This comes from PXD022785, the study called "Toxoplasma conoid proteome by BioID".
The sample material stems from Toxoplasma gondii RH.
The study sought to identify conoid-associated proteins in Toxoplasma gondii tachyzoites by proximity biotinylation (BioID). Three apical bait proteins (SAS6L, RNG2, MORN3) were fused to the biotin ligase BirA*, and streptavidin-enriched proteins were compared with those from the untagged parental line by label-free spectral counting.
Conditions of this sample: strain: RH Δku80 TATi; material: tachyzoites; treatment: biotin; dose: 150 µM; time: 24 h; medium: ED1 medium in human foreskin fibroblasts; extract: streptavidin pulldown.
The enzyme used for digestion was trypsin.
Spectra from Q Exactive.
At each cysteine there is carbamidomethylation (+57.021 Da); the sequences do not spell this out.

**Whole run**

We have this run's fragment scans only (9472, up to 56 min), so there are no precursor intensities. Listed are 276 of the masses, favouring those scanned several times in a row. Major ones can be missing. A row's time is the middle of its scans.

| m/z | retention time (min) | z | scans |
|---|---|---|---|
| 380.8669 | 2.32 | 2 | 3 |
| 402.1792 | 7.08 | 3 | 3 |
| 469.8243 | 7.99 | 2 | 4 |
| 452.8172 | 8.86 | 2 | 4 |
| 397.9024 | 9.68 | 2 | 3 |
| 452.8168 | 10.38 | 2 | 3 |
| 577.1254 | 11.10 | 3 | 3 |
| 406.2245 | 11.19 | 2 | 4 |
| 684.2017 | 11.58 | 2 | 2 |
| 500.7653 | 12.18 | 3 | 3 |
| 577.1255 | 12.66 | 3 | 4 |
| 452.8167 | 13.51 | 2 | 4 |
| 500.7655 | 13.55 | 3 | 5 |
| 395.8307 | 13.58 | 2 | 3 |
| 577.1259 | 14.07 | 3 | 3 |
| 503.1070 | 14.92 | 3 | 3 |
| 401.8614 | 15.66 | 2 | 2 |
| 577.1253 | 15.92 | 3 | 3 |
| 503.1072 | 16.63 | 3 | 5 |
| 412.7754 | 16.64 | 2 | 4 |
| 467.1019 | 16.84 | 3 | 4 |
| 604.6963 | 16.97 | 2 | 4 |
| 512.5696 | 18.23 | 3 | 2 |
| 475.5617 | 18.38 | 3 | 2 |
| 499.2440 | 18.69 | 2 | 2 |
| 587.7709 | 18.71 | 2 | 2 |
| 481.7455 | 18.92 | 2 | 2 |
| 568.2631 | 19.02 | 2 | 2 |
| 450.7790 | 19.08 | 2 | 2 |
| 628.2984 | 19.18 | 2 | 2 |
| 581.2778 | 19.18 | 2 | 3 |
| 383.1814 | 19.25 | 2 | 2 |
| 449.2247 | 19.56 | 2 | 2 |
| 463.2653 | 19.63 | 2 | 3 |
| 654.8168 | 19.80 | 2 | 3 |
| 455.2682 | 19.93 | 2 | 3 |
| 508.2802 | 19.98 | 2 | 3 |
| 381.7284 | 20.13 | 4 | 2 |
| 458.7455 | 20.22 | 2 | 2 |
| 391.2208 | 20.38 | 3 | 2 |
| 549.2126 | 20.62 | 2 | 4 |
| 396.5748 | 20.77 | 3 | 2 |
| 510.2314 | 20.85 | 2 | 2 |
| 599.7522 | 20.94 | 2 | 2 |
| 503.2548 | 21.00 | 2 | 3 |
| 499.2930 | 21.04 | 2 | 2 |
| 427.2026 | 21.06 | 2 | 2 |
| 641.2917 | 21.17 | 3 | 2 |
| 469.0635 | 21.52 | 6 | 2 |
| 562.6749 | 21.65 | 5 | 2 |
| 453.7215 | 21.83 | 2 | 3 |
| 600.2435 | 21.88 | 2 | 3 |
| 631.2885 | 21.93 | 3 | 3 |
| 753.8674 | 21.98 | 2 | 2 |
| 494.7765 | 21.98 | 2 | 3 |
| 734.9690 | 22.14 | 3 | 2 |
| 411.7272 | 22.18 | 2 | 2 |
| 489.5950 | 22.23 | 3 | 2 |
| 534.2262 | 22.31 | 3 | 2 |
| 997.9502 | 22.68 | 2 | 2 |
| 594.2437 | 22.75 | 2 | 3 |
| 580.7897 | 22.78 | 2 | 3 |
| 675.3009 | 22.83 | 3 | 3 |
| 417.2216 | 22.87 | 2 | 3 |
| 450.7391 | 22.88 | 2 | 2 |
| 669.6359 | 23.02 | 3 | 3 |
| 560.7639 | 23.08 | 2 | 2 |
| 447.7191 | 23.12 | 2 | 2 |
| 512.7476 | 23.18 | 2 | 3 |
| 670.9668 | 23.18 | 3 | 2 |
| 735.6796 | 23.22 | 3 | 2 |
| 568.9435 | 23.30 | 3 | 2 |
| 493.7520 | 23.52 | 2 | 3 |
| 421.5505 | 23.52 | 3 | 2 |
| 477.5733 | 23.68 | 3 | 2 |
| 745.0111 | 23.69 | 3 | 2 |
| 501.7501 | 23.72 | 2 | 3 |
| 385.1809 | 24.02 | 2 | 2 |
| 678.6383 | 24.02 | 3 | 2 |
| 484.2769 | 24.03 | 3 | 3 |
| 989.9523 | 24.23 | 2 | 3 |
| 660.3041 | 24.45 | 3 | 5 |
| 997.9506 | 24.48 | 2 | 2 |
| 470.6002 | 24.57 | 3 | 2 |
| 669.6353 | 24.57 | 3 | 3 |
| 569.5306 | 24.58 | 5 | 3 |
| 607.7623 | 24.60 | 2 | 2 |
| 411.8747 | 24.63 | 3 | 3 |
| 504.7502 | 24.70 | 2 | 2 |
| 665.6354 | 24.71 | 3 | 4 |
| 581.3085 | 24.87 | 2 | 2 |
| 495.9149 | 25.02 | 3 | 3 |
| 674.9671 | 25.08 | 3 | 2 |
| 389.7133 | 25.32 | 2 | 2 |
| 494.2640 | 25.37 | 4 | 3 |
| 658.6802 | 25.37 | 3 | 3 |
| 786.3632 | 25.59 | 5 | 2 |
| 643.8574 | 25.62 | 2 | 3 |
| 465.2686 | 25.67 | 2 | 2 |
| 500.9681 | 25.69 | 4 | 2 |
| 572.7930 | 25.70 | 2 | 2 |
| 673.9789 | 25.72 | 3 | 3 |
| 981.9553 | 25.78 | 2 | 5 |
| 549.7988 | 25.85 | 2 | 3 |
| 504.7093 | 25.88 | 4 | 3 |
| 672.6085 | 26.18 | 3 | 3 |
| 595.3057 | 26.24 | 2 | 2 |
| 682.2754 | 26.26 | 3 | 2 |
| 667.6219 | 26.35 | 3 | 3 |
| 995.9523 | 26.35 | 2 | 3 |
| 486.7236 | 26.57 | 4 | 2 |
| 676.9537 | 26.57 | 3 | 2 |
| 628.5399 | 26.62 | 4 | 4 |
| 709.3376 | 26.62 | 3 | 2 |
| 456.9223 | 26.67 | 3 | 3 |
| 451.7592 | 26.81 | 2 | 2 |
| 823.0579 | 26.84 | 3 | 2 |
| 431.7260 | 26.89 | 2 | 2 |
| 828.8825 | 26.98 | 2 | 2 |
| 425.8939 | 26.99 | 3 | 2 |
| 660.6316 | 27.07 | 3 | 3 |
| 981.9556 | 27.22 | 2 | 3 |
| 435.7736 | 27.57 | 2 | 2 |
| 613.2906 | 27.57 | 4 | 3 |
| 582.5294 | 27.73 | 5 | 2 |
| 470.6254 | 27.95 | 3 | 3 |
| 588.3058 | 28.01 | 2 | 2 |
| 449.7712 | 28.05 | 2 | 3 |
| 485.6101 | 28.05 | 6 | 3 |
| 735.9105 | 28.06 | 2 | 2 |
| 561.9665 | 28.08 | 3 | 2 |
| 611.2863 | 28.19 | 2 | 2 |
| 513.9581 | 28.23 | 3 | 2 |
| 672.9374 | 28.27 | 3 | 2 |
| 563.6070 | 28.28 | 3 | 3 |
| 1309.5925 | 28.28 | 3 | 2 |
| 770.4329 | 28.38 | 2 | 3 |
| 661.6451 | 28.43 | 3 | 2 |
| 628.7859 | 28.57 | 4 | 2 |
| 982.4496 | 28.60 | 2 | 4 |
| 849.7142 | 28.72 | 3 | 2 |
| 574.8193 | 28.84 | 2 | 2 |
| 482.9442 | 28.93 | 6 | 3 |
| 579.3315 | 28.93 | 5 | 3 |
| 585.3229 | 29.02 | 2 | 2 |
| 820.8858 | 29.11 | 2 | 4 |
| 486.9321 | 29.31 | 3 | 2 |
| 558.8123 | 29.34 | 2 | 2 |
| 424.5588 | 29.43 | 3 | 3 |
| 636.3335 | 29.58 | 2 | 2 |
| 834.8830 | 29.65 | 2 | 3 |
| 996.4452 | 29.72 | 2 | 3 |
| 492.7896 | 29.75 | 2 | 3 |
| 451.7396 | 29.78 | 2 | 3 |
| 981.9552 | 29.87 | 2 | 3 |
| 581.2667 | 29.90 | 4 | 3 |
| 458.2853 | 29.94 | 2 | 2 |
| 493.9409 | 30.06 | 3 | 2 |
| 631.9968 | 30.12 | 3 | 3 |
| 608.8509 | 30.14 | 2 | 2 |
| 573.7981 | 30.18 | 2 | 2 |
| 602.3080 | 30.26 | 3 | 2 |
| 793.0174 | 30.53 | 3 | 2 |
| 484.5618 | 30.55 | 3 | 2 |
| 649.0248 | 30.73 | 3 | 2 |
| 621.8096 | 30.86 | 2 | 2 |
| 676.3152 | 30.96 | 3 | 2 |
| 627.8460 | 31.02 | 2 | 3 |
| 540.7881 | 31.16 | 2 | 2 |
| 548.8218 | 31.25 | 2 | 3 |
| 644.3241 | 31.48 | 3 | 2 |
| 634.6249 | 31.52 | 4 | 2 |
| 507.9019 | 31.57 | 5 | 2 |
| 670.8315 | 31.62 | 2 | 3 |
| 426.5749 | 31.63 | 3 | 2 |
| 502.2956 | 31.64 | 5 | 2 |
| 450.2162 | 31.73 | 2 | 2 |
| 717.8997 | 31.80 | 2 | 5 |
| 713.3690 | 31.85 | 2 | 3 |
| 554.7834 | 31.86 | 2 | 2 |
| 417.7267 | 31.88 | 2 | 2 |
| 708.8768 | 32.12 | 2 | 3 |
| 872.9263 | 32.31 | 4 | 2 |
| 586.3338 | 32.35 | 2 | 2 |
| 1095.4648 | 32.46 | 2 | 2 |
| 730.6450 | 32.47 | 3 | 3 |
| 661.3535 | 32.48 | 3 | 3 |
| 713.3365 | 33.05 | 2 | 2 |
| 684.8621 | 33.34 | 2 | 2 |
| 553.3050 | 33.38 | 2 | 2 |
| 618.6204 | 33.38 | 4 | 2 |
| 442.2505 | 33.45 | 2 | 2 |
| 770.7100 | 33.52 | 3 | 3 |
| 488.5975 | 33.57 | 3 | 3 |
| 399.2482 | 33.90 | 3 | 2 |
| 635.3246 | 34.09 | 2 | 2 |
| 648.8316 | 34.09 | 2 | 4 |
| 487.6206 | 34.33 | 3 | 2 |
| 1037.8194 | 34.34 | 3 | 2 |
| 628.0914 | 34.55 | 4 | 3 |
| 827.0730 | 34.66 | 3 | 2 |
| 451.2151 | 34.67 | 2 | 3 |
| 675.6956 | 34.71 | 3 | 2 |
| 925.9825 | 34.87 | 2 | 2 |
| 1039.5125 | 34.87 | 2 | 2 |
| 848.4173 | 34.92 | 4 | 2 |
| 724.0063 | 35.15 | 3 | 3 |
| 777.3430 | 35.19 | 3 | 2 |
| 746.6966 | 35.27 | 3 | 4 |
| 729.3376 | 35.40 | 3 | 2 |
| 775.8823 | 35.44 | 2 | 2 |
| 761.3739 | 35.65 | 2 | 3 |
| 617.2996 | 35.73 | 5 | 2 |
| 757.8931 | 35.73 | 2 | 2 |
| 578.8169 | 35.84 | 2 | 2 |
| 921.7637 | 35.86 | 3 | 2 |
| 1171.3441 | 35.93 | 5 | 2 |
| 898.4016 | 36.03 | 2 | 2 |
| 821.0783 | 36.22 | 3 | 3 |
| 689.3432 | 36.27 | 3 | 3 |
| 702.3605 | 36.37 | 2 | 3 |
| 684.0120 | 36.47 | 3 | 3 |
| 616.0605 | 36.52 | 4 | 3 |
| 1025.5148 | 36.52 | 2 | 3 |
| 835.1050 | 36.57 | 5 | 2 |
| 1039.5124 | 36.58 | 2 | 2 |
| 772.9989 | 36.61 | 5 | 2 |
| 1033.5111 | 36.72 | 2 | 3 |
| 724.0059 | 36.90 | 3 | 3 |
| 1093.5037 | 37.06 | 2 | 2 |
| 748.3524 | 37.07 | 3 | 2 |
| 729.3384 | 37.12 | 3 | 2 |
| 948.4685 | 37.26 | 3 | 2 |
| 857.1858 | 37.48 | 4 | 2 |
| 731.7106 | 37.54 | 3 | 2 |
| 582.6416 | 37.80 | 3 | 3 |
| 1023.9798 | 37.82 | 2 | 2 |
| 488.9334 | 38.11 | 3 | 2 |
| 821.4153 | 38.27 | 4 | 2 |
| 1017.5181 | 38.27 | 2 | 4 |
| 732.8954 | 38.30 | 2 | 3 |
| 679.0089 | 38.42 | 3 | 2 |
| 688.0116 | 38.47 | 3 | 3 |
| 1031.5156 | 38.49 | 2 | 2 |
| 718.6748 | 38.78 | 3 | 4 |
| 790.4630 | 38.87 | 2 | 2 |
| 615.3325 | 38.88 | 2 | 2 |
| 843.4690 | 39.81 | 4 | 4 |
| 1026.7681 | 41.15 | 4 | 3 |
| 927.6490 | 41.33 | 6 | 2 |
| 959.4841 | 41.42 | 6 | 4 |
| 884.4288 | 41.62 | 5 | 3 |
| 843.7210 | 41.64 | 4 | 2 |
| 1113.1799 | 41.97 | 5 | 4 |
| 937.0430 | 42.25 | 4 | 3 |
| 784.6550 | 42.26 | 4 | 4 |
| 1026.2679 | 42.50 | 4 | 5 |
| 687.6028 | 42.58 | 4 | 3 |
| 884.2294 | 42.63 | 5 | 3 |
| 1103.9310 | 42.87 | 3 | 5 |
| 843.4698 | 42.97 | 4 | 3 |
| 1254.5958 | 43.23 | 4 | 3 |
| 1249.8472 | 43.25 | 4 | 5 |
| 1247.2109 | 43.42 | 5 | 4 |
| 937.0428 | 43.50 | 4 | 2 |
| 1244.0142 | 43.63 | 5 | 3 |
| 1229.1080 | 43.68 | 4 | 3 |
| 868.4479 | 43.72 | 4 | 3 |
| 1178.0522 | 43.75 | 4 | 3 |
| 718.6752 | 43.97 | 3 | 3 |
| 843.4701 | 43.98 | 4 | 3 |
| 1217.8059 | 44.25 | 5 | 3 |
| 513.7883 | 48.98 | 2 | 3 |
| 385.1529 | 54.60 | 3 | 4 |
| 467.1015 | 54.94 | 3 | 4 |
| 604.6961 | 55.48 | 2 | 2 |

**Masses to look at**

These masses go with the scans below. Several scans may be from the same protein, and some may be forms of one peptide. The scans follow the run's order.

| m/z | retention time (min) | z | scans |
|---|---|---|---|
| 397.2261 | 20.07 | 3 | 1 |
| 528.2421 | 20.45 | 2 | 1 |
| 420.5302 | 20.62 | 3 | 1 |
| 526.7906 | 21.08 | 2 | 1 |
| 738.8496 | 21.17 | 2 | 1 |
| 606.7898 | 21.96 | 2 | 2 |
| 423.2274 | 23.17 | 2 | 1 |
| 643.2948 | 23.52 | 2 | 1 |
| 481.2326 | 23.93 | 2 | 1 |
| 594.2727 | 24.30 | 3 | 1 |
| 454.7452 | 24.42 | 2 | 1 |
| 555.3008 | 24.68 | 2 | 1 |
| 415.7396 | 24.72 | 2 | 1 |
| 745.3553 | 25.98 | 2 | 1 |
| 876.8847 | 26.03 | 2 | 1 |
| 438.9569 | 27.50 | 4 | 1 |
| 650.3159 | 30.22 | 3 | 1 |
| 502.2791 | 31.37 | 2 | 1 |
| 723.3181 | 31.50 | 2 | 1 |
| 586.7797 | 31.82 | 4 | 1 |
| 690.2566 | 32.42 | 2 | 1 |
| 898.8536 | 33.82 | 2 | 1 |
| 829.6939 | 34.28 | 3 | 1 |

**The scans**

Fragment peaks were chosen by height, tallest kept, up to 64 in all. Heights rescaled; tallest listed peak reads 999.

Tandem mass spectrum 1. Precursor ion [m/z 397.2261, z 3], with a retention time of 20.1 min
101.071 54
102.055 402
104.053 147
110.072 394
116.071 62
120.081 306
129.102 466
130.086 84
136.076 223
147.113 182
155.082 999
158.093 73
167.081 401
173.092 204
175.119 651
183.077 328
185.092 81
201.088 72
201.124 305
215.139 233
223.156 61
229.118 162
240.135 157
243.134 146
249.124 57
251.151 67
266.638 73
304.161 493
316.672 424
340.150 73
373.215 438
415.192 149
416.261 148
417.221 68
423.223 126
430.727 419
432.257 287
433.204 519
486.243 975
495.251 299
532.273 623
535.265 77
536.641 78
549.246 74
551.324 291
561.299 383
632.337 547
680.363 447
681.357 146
Matched peaks: y1 175.119, b2 173.092, b7 632.337, y1-NH3 158.093, b2-H2O 155.082
Ranking:
* TAASSTLLRNR - 0.30

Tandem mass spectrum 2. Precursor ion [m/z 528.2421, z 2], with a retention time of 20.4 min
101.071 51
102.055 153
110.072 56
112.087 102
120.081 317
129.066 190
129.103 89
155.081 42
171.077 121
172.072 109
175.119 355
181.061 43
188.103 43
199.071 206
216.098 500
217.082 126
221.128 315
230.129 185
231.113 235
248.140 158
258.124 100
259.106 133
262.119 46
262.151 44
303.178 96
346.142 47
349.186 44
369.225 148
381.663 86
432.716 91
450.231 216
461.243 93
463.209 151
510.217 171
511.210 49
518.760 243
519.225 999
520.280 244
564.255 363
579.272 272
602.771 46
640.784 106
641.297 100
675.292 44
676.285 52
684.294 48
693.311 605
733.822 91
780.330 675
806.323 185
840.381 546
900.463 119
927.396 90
Matched peaks: y1 175.119, y2 262.151, y3 349.186, y4 450.231, y5 579.272, y6 693.311, y7 840.381, b2 216.098, y6-NH3 676.285, b2-NH3 199.071, b3-NH3 346.142, a2 188.103, E immonium 102.055, R-NH3 immonium 112.087, F immonium 120.081
Ranking:
* TNFNETSSR - 0.99

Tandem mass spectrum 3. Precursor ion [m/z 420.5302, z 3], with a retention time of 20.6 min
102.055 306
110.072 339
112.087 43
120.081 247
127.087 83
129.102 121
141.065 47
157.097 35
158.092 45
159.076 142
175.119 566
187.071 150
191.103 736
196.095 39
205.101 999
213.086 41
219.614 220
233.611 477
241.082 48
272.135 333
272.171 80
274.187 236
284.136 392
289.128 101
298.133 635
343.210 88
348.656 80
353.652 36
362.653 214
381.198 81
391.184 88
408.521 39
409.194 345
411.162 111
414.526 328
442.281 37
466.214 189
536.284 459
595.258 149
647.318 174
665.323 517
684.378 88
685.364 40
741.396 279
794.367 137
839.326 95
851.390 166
Matched peaks: y1 175.119, y2 274.187, y4 536.284, y5 665.323, y6 794.367, y7 851.390, b2 272.135, b3 409.194, b3 2+ 205.101, b4 466.214, b4 2+ 233.611, b5 595.258, b5 2+ 298.133, b6 2+ 362.653, b7 839.326, y1-NH3 158.092, y5-H2O 647.318, b3-H2O 391.184, b3-H2O 2+ 196.095, b5-H2O 2+ 289.128, b6-H2O 2+ 353.652, b7-H2O 2+ 411.162, a3 381.198, p-H2O 3+ 414.526, internal-GE-CO 159.076, internal-GE 187.071, E immonium 102.055, H immonium 110.072, R-NH3 immonium 112.087, F immonium 120.081
Ranking:
* RDHGEEDFVR - 0.99

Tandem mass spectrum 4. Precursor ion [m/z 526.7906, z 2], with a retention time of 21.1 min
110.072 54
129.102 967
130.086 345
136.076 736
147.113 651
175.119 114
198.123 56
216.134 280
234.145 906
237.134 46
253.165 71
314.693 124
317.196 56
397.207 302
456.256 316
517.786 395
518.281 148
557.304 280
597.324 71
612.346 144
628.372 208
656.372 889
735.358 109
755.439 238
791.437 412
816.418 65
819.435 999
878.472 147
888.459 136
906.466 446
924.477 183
Matched peaks: y1 147.113, y2 234.145, y3 397.207, y5 597.324, b4 456.256, b5 557.304, b6 656.372, b7 819.435, b8 906.466, y1-H2O 129.102, y1-NH3 130.086, y2-H2O 216.134, b2-NH3 253.165, b8-H2O 888.459, a6 628.372, a7 791.437, a8 878.472, p-H2O 2+ 517.786, p-NH3 2+ 518.281, Y immonium 136.076
Ranking:
* LRADTVYSK - 0.99

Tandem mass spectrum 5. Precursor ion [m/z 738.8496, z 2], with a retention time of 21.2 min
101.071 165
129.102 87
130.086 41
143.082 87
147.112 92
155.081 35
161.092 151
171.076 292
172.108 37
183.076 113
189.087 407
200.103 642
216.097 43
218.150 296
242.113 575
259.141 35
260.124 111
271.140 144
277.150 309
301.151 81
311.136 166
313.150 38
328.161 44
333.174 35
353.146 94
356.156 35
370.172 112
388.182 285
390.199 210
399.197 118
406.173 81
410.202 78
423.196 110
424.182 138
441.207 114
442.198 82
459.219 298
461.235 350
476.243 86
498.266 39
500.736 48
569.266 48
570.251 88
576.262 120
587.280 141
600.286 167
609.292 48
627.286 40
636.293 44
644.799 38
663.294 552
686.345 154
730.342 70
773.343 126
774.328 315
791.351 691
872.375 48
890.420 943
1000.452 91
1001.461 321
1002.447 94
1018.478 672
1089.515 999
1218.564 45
Matched peaks: y1 147.112, y2 218.150, y3 333.174, y4 390.199, y5 461.235, y6 576.262, y7 663.294, y8 791.351, y9 890.420, y10 1018.478, y11 1089.515, y12 2+ 609.292, b2 189.087, b3 260.124, b4 388.182, b5 459.219, b6 587.280, b7 686.345, y1-H2O 129.102, y1-NH3 130.086, y8-H2O 773.343, y8-NH3 774.328, y10-NH3 1001.461, y10-H2O 2+ 500.736, y12-H2O 2+ 600.286, y13-NH3 2+ 636.293, b2-H2O 171.076, b3-H2O 242.113, b4-H2O 370.172, b5-H2O 441.207, b6-H2O 569.266, b6-NH3 570.251, a2 161.092, p-NH3 2+ 730.342, internal-AQ-CO 172.108, internal-AQ 200.103, internal-QS 216.097, internal-AQA 271.140, internal-TAQ 301.151, internal-QAQ 328.161, internal-AQAQ 399.197, Q immonium 101.071
Ranking:
* STAQAQVQSDAGDAK - 0.99

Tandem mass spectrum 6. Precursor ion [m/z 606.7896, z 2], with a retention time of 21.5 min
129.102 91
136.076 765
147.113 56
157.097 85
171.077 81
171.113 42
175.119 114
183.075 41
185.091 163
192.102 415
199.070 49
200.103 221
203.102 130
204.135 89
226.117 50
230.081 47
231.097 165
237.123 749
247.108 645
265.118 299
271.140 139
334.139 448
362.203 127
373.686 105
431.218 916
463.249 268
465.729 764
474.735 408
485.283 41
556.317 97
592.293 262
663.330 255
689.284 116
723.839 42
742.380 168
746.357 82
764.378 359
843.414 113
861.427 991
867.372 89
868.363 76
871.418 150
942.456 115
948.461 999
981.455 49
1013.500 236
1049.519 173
Matched peaks: y1 147.113, y2 204.135, y4 362.203, y5 463.249, y6 592.293, y7 663.330, y8 764.378, y9 861.427, y9 2+ 431.218, y10 948.461, y10 2+ 474.735, y11 1049.519, b2 265.118, y1-H2O 129.102, y8-H2O 2+ 373.686, y9-H2O 843.414, y10-H2O 2+ 465.729, b2-H2O 247.108, b3-H2O 334.139, a2 237.123, internal-SP-CO 157.097, internal-SP 185.091, internal-ET-CO 203.102, internal-ET 231.097, Y immonium 136.076
Ranking:
* YTSPTAETGTGK - 0.99

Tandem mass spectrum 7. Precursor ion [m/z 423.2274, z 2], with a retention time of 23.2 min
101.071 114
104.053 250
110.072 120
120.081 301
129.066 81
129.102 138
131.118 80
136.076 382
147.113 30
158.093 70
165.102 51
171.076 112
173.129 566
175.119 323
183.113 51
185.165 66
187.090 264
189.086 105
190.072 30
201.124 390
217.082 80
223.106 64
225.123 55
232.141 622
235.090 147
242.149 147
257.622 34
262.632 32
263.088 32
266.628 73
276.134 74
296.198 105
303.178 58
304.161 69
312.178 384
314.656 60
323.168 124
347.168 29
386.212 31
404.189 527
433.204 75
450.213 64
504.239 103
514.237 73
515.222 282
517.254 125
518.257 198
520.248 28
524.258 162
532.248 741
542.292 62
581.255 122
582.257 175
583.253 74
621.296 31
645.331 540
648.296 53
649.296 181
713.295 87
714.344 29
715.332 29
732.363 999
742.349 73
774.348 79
Matched peaks: y1 175.119, y2 232.141, y3 347.168, y4 404.189, y5 532.248, y5 2+ 266.628, y6 645.331, y6 2+ 323.168, y7 732.363, b2 201.124, y1-NH3 158.093, y5-H2O 514.237, y5-NH3 515.222, y5-H2O 2+ 257.622, y6-NH3 2+ 314.656, y7-NH3 715.332, b2-H2O 183.113, b3-H2O 296.198, a2 173.129, internal-IQ 242.149, Q immonium 101.071
Ranking:
* ISIQGDGR - 0.99

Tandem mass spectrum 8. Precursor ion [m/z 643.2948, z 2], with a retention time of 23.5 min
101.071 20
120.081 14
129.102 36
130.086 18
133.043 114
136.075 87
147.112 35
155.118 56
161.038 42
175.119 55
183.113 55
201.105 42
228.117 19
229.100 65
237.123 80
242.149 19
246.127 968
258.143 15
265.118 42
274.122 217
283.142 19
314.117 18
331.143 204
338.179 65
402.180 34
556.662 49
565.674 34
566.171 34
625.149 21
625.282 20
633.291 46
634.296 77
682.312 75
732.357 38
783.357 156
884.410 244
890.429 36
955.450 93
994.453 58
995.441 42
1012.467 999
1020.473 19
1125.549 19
Matched peaks: y1 175.119, y2 338.179, y5 682.312, y6 783.357, y7 884.410, y8 955.450, y9 1012.467, y10 1125.549, b2 274.122, b3 331.143, b4 402.180, y9-H2O 994.453, y9-NH3 995.441, a1 133.043, a2 246.127, internal-IGA 242.149, Y immonium 136.075
Ranking:
* CIGATTTNEYR - 0.99

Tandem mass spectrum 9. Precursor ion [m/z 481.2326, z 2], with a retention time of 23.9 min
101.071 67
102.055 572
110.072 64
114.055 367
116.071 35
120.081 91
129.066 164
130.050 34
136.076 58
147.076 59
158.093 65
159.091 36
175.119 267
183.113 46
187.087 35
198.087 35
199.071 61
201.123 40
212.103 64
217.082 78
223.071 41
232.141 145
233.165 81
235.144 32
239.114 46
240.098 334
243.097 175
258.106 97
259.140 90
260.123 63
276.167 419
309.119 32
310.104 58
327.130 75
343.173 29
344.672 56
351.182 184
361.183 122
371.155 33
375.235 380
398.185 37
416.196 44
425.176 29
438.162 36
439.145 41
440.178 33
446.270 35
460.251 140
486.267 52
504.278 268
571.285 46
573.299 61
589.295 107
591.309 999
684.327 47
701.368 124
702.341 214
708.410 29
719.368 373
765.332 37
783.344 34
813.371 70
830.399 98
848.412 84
Matched peaks: y1 175.119, y2 276.167, y3 375.235, y4 504.278, y5 591.309, y6 719.368, y7 848.412, b1 114.055, b2 243.097, b3 371.155, y1-NH3 158.093, y2-NH3 259.140, y4-H2O 486.267, y5-H2O 573.299, y6-NH3 702.341, y6-H2O 2+ 351.182, y7-H2O 830.399, y7-NH3 2+ 416.196, b4-H2O 440.178, internal-VT-H2O 183.113, internal-SE-H2O 199.071, internal-VT 201.123, internal-SE 217.082, internal-EQ-H2O 240.098, internal-EQ 258.106, Q immonium 101.071, E immonium 102.055
Ranking:
* [Acetyl]-AEQSEVTR - 0.99
Likely also present: AWTHADTAEVEGR/3 at m/z 481.56, with y2 232.141, y3 361.183, y4 460.251, y5 589.295, b7 783.344

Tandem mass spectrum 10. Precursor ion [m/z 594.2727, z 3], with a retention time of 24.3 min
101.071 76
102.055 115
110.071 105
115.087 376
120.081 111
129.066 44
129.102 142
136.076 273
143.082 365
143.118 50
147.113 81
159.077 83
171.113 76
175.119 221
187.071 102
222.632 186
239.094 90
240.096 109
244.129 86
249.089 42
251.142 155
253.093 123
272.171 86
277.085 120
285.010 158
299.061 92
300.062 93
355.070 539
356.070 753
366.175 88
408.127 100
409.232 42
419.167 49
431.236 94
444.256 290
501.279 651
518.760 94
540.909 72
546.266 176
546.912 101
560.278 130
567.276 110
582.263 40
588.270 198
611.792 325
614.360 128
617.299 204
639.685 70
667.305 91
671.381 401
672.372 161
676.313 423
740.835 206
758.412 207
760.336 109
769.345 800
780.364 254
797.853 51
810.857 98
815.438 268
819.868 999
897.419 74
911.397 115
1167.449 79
Matched peaks: none
Ranking: unidentified

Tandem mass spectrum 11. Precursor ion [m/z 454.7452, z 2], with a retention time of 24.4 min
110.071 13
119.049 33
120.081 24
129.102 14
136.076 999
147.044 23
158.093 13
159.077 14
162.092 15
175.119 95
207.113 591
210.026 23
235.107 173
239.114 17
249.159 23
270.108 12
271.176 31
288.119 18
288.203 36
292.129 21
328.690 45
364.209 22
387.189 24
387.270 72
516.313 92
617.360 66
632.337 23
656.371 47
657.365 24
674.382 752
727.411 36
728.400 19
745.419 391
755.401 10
Matched peaks: y1 175.119, y2 288.203, y3 387.270, y4 516.313, y5 617.360, y6 674.382, y7 745.419, b2 235.107, b3 292.129, y1-NH3 158.093, y2-NH3 271.176, y6-H2O 656.371, y6-H2O 2+ 328.690, y7-H2O 727.411, y7-H2O 2+ 364.209, a2 207.113, internal-GT 159.077, internal-GTE-H2O 270.108, internal-GTE 288.119, internal-GTEV 387.189, Y immonium 136.076
Ranking:
* YAGTEVIR - 0.99

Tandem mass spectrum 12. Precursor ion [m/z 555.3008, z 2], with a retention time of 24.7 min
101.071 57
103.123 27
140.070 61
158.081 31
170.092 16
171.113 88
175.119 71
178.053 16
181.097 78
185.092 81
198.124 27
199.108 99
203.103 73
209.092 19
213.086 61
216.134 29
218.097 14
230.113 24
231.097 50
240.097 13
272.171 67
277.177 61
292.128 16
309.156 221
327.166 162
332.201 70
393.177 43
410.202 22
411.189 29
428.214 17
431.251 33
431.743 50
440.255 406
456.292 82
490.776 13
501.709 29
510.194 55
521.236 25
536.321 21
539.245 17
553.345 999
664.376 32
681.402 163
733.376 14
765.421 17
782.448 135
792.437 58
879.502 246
Matched peaks: y1 175.119, y4 456.292, y5 553.345, y5 2+ 277.177, y6 681.402, y7 782.448, y8 879.502, y8 2+ 440.255, y9 2+ 490.776, b2 231.097, y5-NH3 536.321, y6-NH3 664.376, y7-NH3 765.421, y8-H2O 2+ 431.251, y8-NH3 2+ 431.743, b2-H2O 213.086, b4-H2O 411.189, b5-H2O 539.245, a2 203.103, internal-TP-CO 171.113, internal-TP-H2O 181.097, internal-TP 199.108, internal-TQ 230.113, internal-PTQ-H2O 309.156, internal-PTQ 327.166, internal-TPTQ 428.214, Q immonium 101.071
Ranking:
* ETPTQPPAIR - 0.99

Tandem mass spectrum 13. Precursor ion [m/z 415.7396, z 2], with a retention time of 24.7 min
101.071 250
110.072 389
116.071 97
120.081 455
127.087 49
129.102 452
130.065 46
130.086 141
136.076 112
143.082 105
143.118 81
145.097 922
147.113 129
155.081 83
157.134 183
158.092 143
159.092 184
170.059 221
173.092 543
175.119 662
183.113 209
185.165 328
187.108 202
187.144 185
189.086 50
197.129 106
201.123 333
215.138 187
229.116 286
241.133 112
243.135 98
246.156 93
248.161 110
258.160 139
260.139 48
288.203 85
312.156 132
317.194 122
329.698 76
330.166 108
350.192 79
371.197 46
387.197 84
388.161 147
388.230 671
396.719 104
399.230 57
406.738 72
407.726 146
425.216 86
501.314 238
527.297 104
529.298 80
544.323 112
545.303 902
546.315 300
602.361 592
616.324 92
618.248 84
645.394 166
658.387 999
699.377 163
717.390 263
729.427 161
Matched peaks: y1 175.119, y2 246.156, y3 317.194, y4 388.230, y5 501.314, y6 602.361, y7 717.390, b2 229.116, b3 330.166, y1-NH3 158.092, y7-H2O 699.377, y7-H2O 2+ 350.192, b3-H2O 312.156, a2 201.123, p-H2O 2+ 406.738
Ranking:
* LDTLAAAR - 0.99

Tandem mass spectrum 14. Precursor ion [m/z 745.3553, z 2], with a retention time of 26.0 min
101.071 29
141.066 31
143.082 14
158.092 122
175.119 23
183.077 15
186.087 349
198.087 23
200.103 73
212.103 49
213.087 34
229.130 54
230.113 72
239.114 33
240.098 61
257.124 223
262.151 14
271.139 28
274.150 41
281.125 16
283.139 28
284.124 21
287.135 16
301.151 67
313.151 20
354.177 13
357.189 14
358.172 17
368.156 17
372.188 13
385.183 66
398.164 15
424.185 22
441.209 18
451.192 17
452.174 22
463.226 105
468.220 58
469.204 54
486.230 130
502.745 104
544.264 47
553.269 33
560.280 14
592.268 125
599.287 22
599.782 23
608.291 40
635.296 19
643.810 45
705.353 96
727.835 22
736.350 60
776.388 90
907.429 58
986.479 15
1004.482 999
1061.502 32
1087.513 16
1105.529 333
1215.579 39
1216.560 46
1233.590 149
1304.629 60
Matched peaks: y1 175.119, y2 262.151, y5 463.226, y6 592.268, y7 705.353, y8 776.388, y9 907.429, y10 1004.482, y10 2+ 502.745, y11 1105.529, y11 2+ 553.269, y12 1233.590, y13 1304.629, b2 186.087, b3 257.124, b4 385.183, b5 486.230, y10-H2O 986.479, y11-H2O 1087.513, y11-H2O 2+ 544.264, y12-H2O 1215.579, y12-NH3 1216.560, y12-H2O 2+ 608.291, y13-H2O 2+ 643.810, b3-H2O 239.114, b3-NH3 240.098, b4-NH3 368.156, b5-H2O 468.220, b5-NH3 469.204, a2 158.092, a3 229.130, a4 357.189, p-H2O 2+ 736.350, internal-AA 143.082, internal-AQ 200.103, internal-QT-H2O 212.103, internal-QT 230.113, internal-AAQ 271.139, internal-AQT-H2O 283.139, internal-AQT 301.151, internal-AAQT 372.188, internal-PMAIEG 599.287, Q immonium 101.071
Ranking:
* NAAQTPMAIEGGSSR - 0.99

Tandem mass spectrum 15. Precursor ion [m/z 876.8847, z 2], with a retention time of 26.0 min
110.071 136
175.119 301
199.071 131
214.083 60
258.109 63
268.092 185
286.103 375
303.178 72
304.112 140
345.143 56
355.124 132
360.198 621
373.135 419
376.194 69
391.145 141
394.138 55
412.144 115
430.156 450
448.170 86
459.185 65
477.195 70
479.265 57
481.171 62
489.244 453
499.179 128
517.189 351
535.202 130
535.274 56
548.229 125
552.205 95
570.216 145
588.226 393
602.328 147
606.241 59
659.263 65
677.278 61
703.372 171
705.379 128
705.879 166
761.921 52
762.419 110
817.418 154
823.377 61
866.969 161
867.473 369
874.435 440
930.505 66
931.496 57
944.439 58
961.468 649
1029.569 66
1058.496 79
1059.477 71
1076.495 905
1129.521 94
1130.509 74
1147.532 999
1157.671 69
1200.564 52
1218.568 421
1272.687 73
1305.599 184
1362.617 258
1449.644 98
Matched peaks: y1 175.119, y2 303.178, y3 360.198, y4 489.244, y5 602.328, y6 703.372, y7 817.418, y8 874.435, y9 961.468, y10 1076.495, y11 1147.532, y12 1218.568, y13 1305.599, y14 1362.617, y15 1449.644, b3 304.112, b4 391.145, b5 448.170, b6 535.202, b7 606.241, b8 677.278, y9-NH3 944.439, y10-H2O 1058.496, y10-NH3 1059.477, y11-H2O 1129.521, y11-NH3 1130.509, y12-H2O 1200.564, b2-H2O 199.071, b3-H2O 286.103, b4-H2O 373.135, b5-H2O 430.156, b6-H2O 517.189, b7-H2O 588.226, b8-H2O 659.263, internal-AAD 258.109
Ranking:
* [Acetyl]-SSSSGSAADSGNTLEGQR - 0.99

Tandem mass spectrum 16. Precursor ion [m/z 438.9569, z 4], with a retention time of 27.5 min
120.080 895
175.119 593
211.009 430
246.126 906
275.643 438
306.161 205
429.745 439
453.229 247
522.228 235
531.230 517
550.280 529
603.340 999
Matched peaks: y1 175.119, y2 306.161, y3 453.229, y4 550.280, y4 2+ 275.643, b8 2+ 531.230, b8-H2O 2+ 522.228, F immonium 120.080
Ranking:
* FYHQHFNSAAPFMR - 0.90

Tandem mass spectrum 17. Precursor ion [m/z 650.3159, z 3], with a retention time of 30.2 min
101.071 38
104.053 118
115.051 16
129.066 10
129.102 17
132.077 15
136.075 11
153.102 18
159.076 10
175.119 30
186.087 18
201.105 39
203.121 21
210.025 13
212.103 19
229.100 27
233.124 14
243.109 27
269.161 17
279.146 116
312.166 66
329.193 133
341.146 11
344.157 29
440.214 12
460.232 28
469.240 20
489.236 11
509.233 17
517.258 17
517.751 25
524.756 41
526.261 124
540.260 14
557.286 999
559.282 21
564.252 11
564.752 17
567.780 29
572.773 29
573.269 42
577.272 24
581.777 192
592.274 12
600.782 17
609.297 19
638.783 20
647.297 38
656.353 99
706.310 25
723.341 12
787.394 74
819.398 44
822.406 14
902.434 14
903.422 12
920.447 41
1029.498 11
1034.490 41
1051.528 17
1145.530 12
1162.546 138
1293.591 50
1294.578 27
Matched peaks: y1 175.119, y3 329.193, y4 460.232, y5 557.286, y5 2+ 279.146, y6 656.353, y7 787.394, y10 1029.498, b2 212.103, b3 341.146, b4 440.214, b5 577.272, b6 706.310, b7 819.398, b8 920.447, b9 2+ 489.236, b10 1034.490, b10 2+ 517.751, b11 1162.546, b11 2+ 581.777, b12 1293.591, b12 2+ 647.297, y3-NH3 312.166, y5-NH3 540.260, b8-H2O 902.434, b8-NH3 903.422, b10-NH3 2+ 509.233, b11-NH3 1145.530, b11-H2O 2+ 572.773, b11-NH3 2+ 573.269, b12-NH3 2+ 638.783, internal-GG 115.051, internal-TG 159.076, internal-GQ 186.087, internal-PM-CO 201.105, internal-PM 229.100, internal-GGQ 243.109, internal-TGGQ 344.157, internal-PEVHE 592.274, Q immonium 101.071, M immonium 104.053
Ranking:
* NPEVHELTGGQMVPMPGR - 0.99

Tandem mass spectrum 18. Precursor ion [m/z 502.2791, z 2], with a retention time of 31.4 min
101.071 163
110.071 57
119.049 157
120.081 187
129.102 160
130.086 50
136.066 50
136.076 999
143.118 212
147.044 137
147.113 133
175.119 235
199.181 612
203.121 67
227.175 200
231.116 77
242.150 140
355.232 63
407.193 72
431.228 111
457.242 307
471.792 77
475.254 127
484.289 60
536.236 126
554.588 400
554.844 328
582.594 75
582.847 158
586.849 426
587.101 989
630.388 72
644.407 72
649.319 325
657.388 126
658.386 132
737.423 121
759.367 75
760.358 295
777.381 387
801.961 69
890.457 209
Matched peaks: y1 147.113, y3 407.193, y4 536.236, y5 649.319, y6 777.381, y7 890.457, b2 227.175, b3 355.232, y1-H2O 129.102, y1-NH3 130.086, y6-H2O 759.367, y6-NH3 760.358, a2 199.181, Q immonium 101.071
Ranking:
* LLQLEMEK - 0.99

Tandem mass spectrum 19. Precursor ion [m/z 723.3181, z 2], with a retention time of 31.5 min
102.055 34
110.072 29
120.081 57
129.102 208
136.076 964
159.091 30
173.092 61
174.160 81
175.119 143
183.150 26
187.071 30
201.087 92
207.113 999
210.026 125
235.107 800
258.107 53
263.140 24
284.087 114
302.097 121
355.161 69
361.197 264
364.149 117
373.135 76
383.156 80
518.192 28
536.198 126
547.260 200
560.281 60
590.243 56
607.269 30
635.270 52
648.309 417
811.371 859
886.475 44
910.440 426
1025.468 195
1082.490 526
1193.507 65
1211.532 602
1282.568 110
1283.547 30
Matched peaks: y1 175.119, y2 361.197, y4 547.260, y5 648.309, y6 811.371, y7 910.440, y8 1025.468, y9 1082.490, y10 1211.532, y11 1282.568, b2 235.107, b3 364.149, b5 536.198, b6 635.270, b5-H2O 518.192, a2 207.113, a6 607.269, internal-AE-CO 173.092, internal-EG 187.071, internal-AE 201.087, internal-AEG 258.107, internal-VY 263.140, internal-EGD-H2O 284.087, internal-EGD 302.097, internal-AEGD 373.135, E immonium 102.055, Y immonium 136.076, W immonium 159.091
Ranking:
* YAEGDVYTGEWR - 0.99

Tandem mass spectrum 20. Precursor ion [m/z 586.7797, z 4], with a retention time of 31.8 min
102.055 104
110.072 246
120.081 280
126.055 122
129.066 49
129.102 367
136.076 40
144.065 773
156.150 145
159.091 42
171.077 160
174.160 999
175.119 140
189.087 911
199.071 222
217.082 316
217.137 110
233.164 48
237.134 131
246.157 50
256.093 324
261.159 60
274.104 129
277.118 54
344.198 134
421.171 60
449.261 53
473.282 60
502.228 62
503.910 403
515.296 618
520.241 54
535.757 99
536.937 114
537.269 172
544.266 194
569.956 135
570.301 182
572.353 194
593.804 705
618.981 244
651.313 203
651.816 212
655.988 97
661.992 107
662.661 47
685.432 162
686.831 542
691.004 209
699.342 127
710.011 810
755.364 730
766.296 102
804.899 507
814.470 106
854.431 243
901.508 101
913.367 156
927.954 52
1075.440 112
Matched peaks: y1 175.119, y5 2+ 344.198, y9 2+ 544.266, y10 2+ 593.804, y11 2+ 651.313, y12 2+ 686.831, y13 2+ 755.364, y13 3+ 503.910, y14 2+ 804.899, y14 3+ 536.937, y15 2+ 854.431, y15 3+ 569.956, y16 2+ 927.954, y16 3+ 618.981, y17 3+ 661.992, y18 3+ 691.004, y19 3+ 710.011, b2 217.082, b3 274.104, y9-NH3 2+ 535.757, b2-H2O 199.071, b3-H2O 256.093, a2 189.087, internal-VH 237.134, internal-EF 277.118, internal-GSEF 421.171, E immonium 102.055, H immonium 110.072, F immonium 120.081, y14 3+ M+1 537.269, y11 2+ M+1 651.816
Ranking:
* DTGSEFVVHADVPGMDRENLR - 0.99

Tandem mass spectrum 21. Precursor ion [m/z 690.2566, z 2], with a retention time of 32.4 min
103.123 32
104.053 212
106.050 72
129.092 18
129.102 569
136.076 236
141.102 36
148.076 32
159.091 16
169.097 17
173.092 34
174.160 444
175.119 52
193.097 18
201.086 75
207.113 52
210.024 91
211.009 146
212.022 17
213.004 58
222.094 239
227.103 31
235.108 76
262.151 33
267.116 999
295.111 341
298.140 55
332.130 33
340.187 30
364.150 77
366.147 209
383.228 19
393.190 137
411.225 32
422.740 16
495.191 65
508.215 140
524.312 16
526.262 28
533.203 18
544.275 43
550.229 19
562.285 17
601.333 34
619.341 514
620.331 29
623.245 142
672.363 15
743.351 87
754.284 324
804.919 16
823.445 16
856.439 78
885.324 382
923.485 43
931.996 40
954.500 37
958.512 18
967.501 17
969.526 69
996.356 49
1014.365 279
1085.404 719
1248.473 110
Matched peaks: y1 175.119, y2 262.151, y3 393.190, y4 508.215, y5 623.245, y6 754.284, y7 885.324, y8 1014.365, y9 1085.404, y10 1248.473, b2 295.111, b3 366.147, b4 495.191, y8-H2O 996.356, a2 267.116, internal-AE-CO 173.092, internal-AE 201.086, internal-YA-CO 207.113, internal-YA 235.108, internal-AEM 332.130, internal-YAE 364.150, M immonium 104.053, Y immonium 136.076
Ranking:
* MYAEMMDDMSR - 0.99

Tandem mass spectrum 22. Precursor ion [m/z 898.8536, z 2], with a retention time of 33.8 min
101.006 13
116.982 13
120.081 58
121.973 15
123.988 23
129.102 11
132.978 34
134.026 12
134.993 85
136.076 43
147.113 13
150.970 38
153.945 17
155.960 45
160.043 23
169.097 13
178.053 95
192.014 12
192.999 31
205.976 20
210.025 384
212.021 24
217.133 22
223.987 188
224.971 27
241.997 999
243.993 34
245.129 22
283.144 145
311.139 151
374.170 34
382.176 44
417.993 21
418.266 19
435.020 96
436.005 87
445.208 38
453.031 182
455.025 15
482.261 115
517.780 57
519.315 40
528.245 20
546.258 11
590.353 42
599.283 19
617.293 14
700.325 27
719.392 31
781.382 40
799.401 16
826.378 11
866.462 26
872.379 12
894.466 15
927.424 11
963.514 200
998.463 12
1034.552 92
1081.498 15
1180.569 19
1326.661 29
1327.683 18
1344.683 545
Matched peaks: none
Ranking: no reliable match

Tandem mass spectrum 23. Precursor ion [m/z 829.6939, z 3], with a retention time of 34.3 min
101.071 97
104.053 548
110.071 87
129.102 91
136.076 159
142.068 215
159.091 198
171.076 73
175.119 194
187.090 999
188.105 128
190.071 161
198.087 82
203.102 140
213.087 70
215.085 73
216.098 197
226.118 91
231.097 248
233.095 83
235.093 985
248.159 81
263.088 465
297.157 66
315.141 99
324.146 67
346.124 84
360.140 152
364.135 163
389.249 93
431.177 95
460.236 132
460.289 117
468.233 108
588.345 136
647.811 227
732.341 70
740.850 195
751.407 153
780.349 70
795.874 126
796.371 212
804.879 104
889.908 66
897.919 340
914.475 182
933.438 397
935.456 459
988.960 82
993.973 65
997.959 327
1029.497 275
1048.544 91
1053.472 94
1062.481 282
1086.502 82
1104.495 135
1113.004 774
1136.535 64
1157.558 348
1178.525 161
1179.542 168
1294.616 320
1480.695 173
Matched peaks: y1 175.119, y3 389.249, y4 460.289, y5 588.345, y6 751.407, y7 914.475, y8 1029.497, y9 1157.558, y10 1294.616, y10 2+ 647.811, y11 1480.695, y11 2+ 740.850, y12 2+ 804.879, y13 2+ 897.919, y14 2+ 933.438, y15 2+ 997.959, y16 2+ 1062.481, y17 2+ 1113.004, y18 2+ 1178.525, b2 263.088, b3 364.135, y11-NH3 2+ 732.341, y12-H2O 2+ 795.874, y12-NH3 2+ 796.371, y15-H2O 2+ 988.960, y16-H2O 2+ 1053.472, y17-NH3 2+ 1104.495, b3-H2O 346.124, a2 235.093, internal-TE-CO 203.102, internal-TE-H2O 213.087, internal-MT-H2O 215.085, internal-TE 231.097, internal-MT 233.095, internal-WH 324.146, internal-TEE 360.140, internal-TEEA 431.177, Q immonium 101.071, M immonium 104.053, H immonium 110.071, Y immonium 136.076, W immonium 159.091
Ranking:
* MMTEEAWQWHQDYYQATIR - 0.90

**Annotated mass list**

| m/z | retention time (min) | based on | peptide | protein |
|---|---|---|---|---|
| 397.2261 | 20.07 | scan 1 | TAASSTLLRNR (only a guess) | Glutathione S-transferase, N-terminal domain-containing protein (A0A125YP29), if the peptide is right |
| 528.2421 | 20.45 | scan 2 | TNFNETSSR | Kinesin heavy chain, putative (B6KDN4) |
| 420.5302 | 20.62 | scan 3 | RDHGEEDFVR | Heat shock protein 28 (B9PSE4) |
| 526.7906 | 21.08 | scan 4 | LRADTVYSK | Uncharacterized protein (A0A7J6K3M1) |
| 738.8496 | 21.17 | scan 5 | STAQAQVQSDAGDAK | Glutathione S-transferase, N-terminal domain-containing protein (A0A125YP29) |
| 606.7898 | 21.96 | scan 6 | YTSPTAETGTGK | Glutathione S-transferase, N-terminal domain-containing protein (A0A125YP29) |
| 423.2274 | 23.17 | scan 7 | ISIQGDGR | Chaperone clpB 1 protein, putative (A0A0F7USX6) |
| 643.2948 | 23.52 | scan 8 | CIGATTTNEYR | Chaperone clpB 1 protein, putative (A0A0F7USX6) |
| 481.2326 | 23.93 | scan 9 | [Acetyl]-AEQSEVTR | Uncharacterized protein (A0A7J6K3M1) |
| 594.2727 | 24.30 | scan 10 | unassigned | - |
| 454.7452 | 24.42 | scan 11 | YAGTEVIR | Uncharacterized protein (A0A7J6K3M1) |
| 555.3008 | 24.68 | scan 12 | ETPTQPPAIR | Heat shock protein 28 (B9PSE4) |
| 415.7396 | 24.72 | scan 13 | LDTLAAAR | Kinesin heavy chain, putative (B6KDN4) |
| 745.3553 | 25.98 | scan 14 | NAAQTPMAIEGGSSR | Heat shock protein 28 (B9PSE4) |
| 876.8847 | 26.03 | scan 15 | [Acetyl]-SSSSGSAADSGNTLEGQR | Heat shock protein 28 (B9PSE4) |
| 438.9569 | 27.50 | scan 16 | FYHQHFNSAAPFMR | Heat shock protein 28 (B9PSE4) |
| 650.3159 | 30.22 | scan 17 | NPEVHELTGGQMVPMPGR | Heat shock protein 28 (B9PSE4) |
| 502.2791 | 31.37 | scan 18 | LLQLEMEK | Chaperone clpB 1 protein, putative (A0A0F7USX6) |
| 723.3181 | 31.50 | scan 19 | YAEGDVYTGEWR | Membrane occupation and recognition nexus protein MORN1 (A0A0F7VBC6) |
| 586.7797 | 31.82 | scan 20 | DTGSEFVVHADVPGMDRENLR | Heat shock protein 28 (B9PSE4) |
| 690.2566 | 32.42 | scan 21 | MYAEMMDDMSR | Heat shock protein 28 (B9PSE4) |
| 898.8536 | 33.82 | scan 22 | unassigned | - |
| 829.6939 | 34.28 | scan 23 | MMTEEAWQWHQDYYQATIR | Uncharacterized protein (A0A7J6K3M1) |

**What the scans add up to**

- Scans 2 and 13: 2 peptides of Kinesin heavy chain, putative (BN1205_020810, B6KDN4). These scans cover residues 289-297 and 552-559 of its 1641 residues.
- Scans 3, 12, 14, 15, 16, 17, 20 and 21: 8 peptides of Heat shock protein 28 (BN1205_033900, B9PSE4). These scans cover residues 2-19, 28-37, 56-66, 74-87, 110-142, 176-196 and 262-271 of its 276 residues.
- Scans 4, 9, 11 and 23: 4 peptides of Uncharacterized protein (TGRH88_070520, A0A7J6K3M1). These scans cover residues 2-9, 37-44, 72-90 and 142-150 of its 160 residues.
- Scans 5 and 6: 2 peptides of Glutathione S-transferase, N-terminal domain-containing protein (TGVEG_249630, A0A125YP29). These scans cover residues 180-194 and 276-287 of its 438 residues. Scan 1 may belong here too.
- Scans 7, 8 and 18: 3 peptides of Chaperone clpB 1 protein, putative (BN1205_055550, A0A0F7USX6). These scans cover residues 459-469 and 568-583 of its 1030 residues.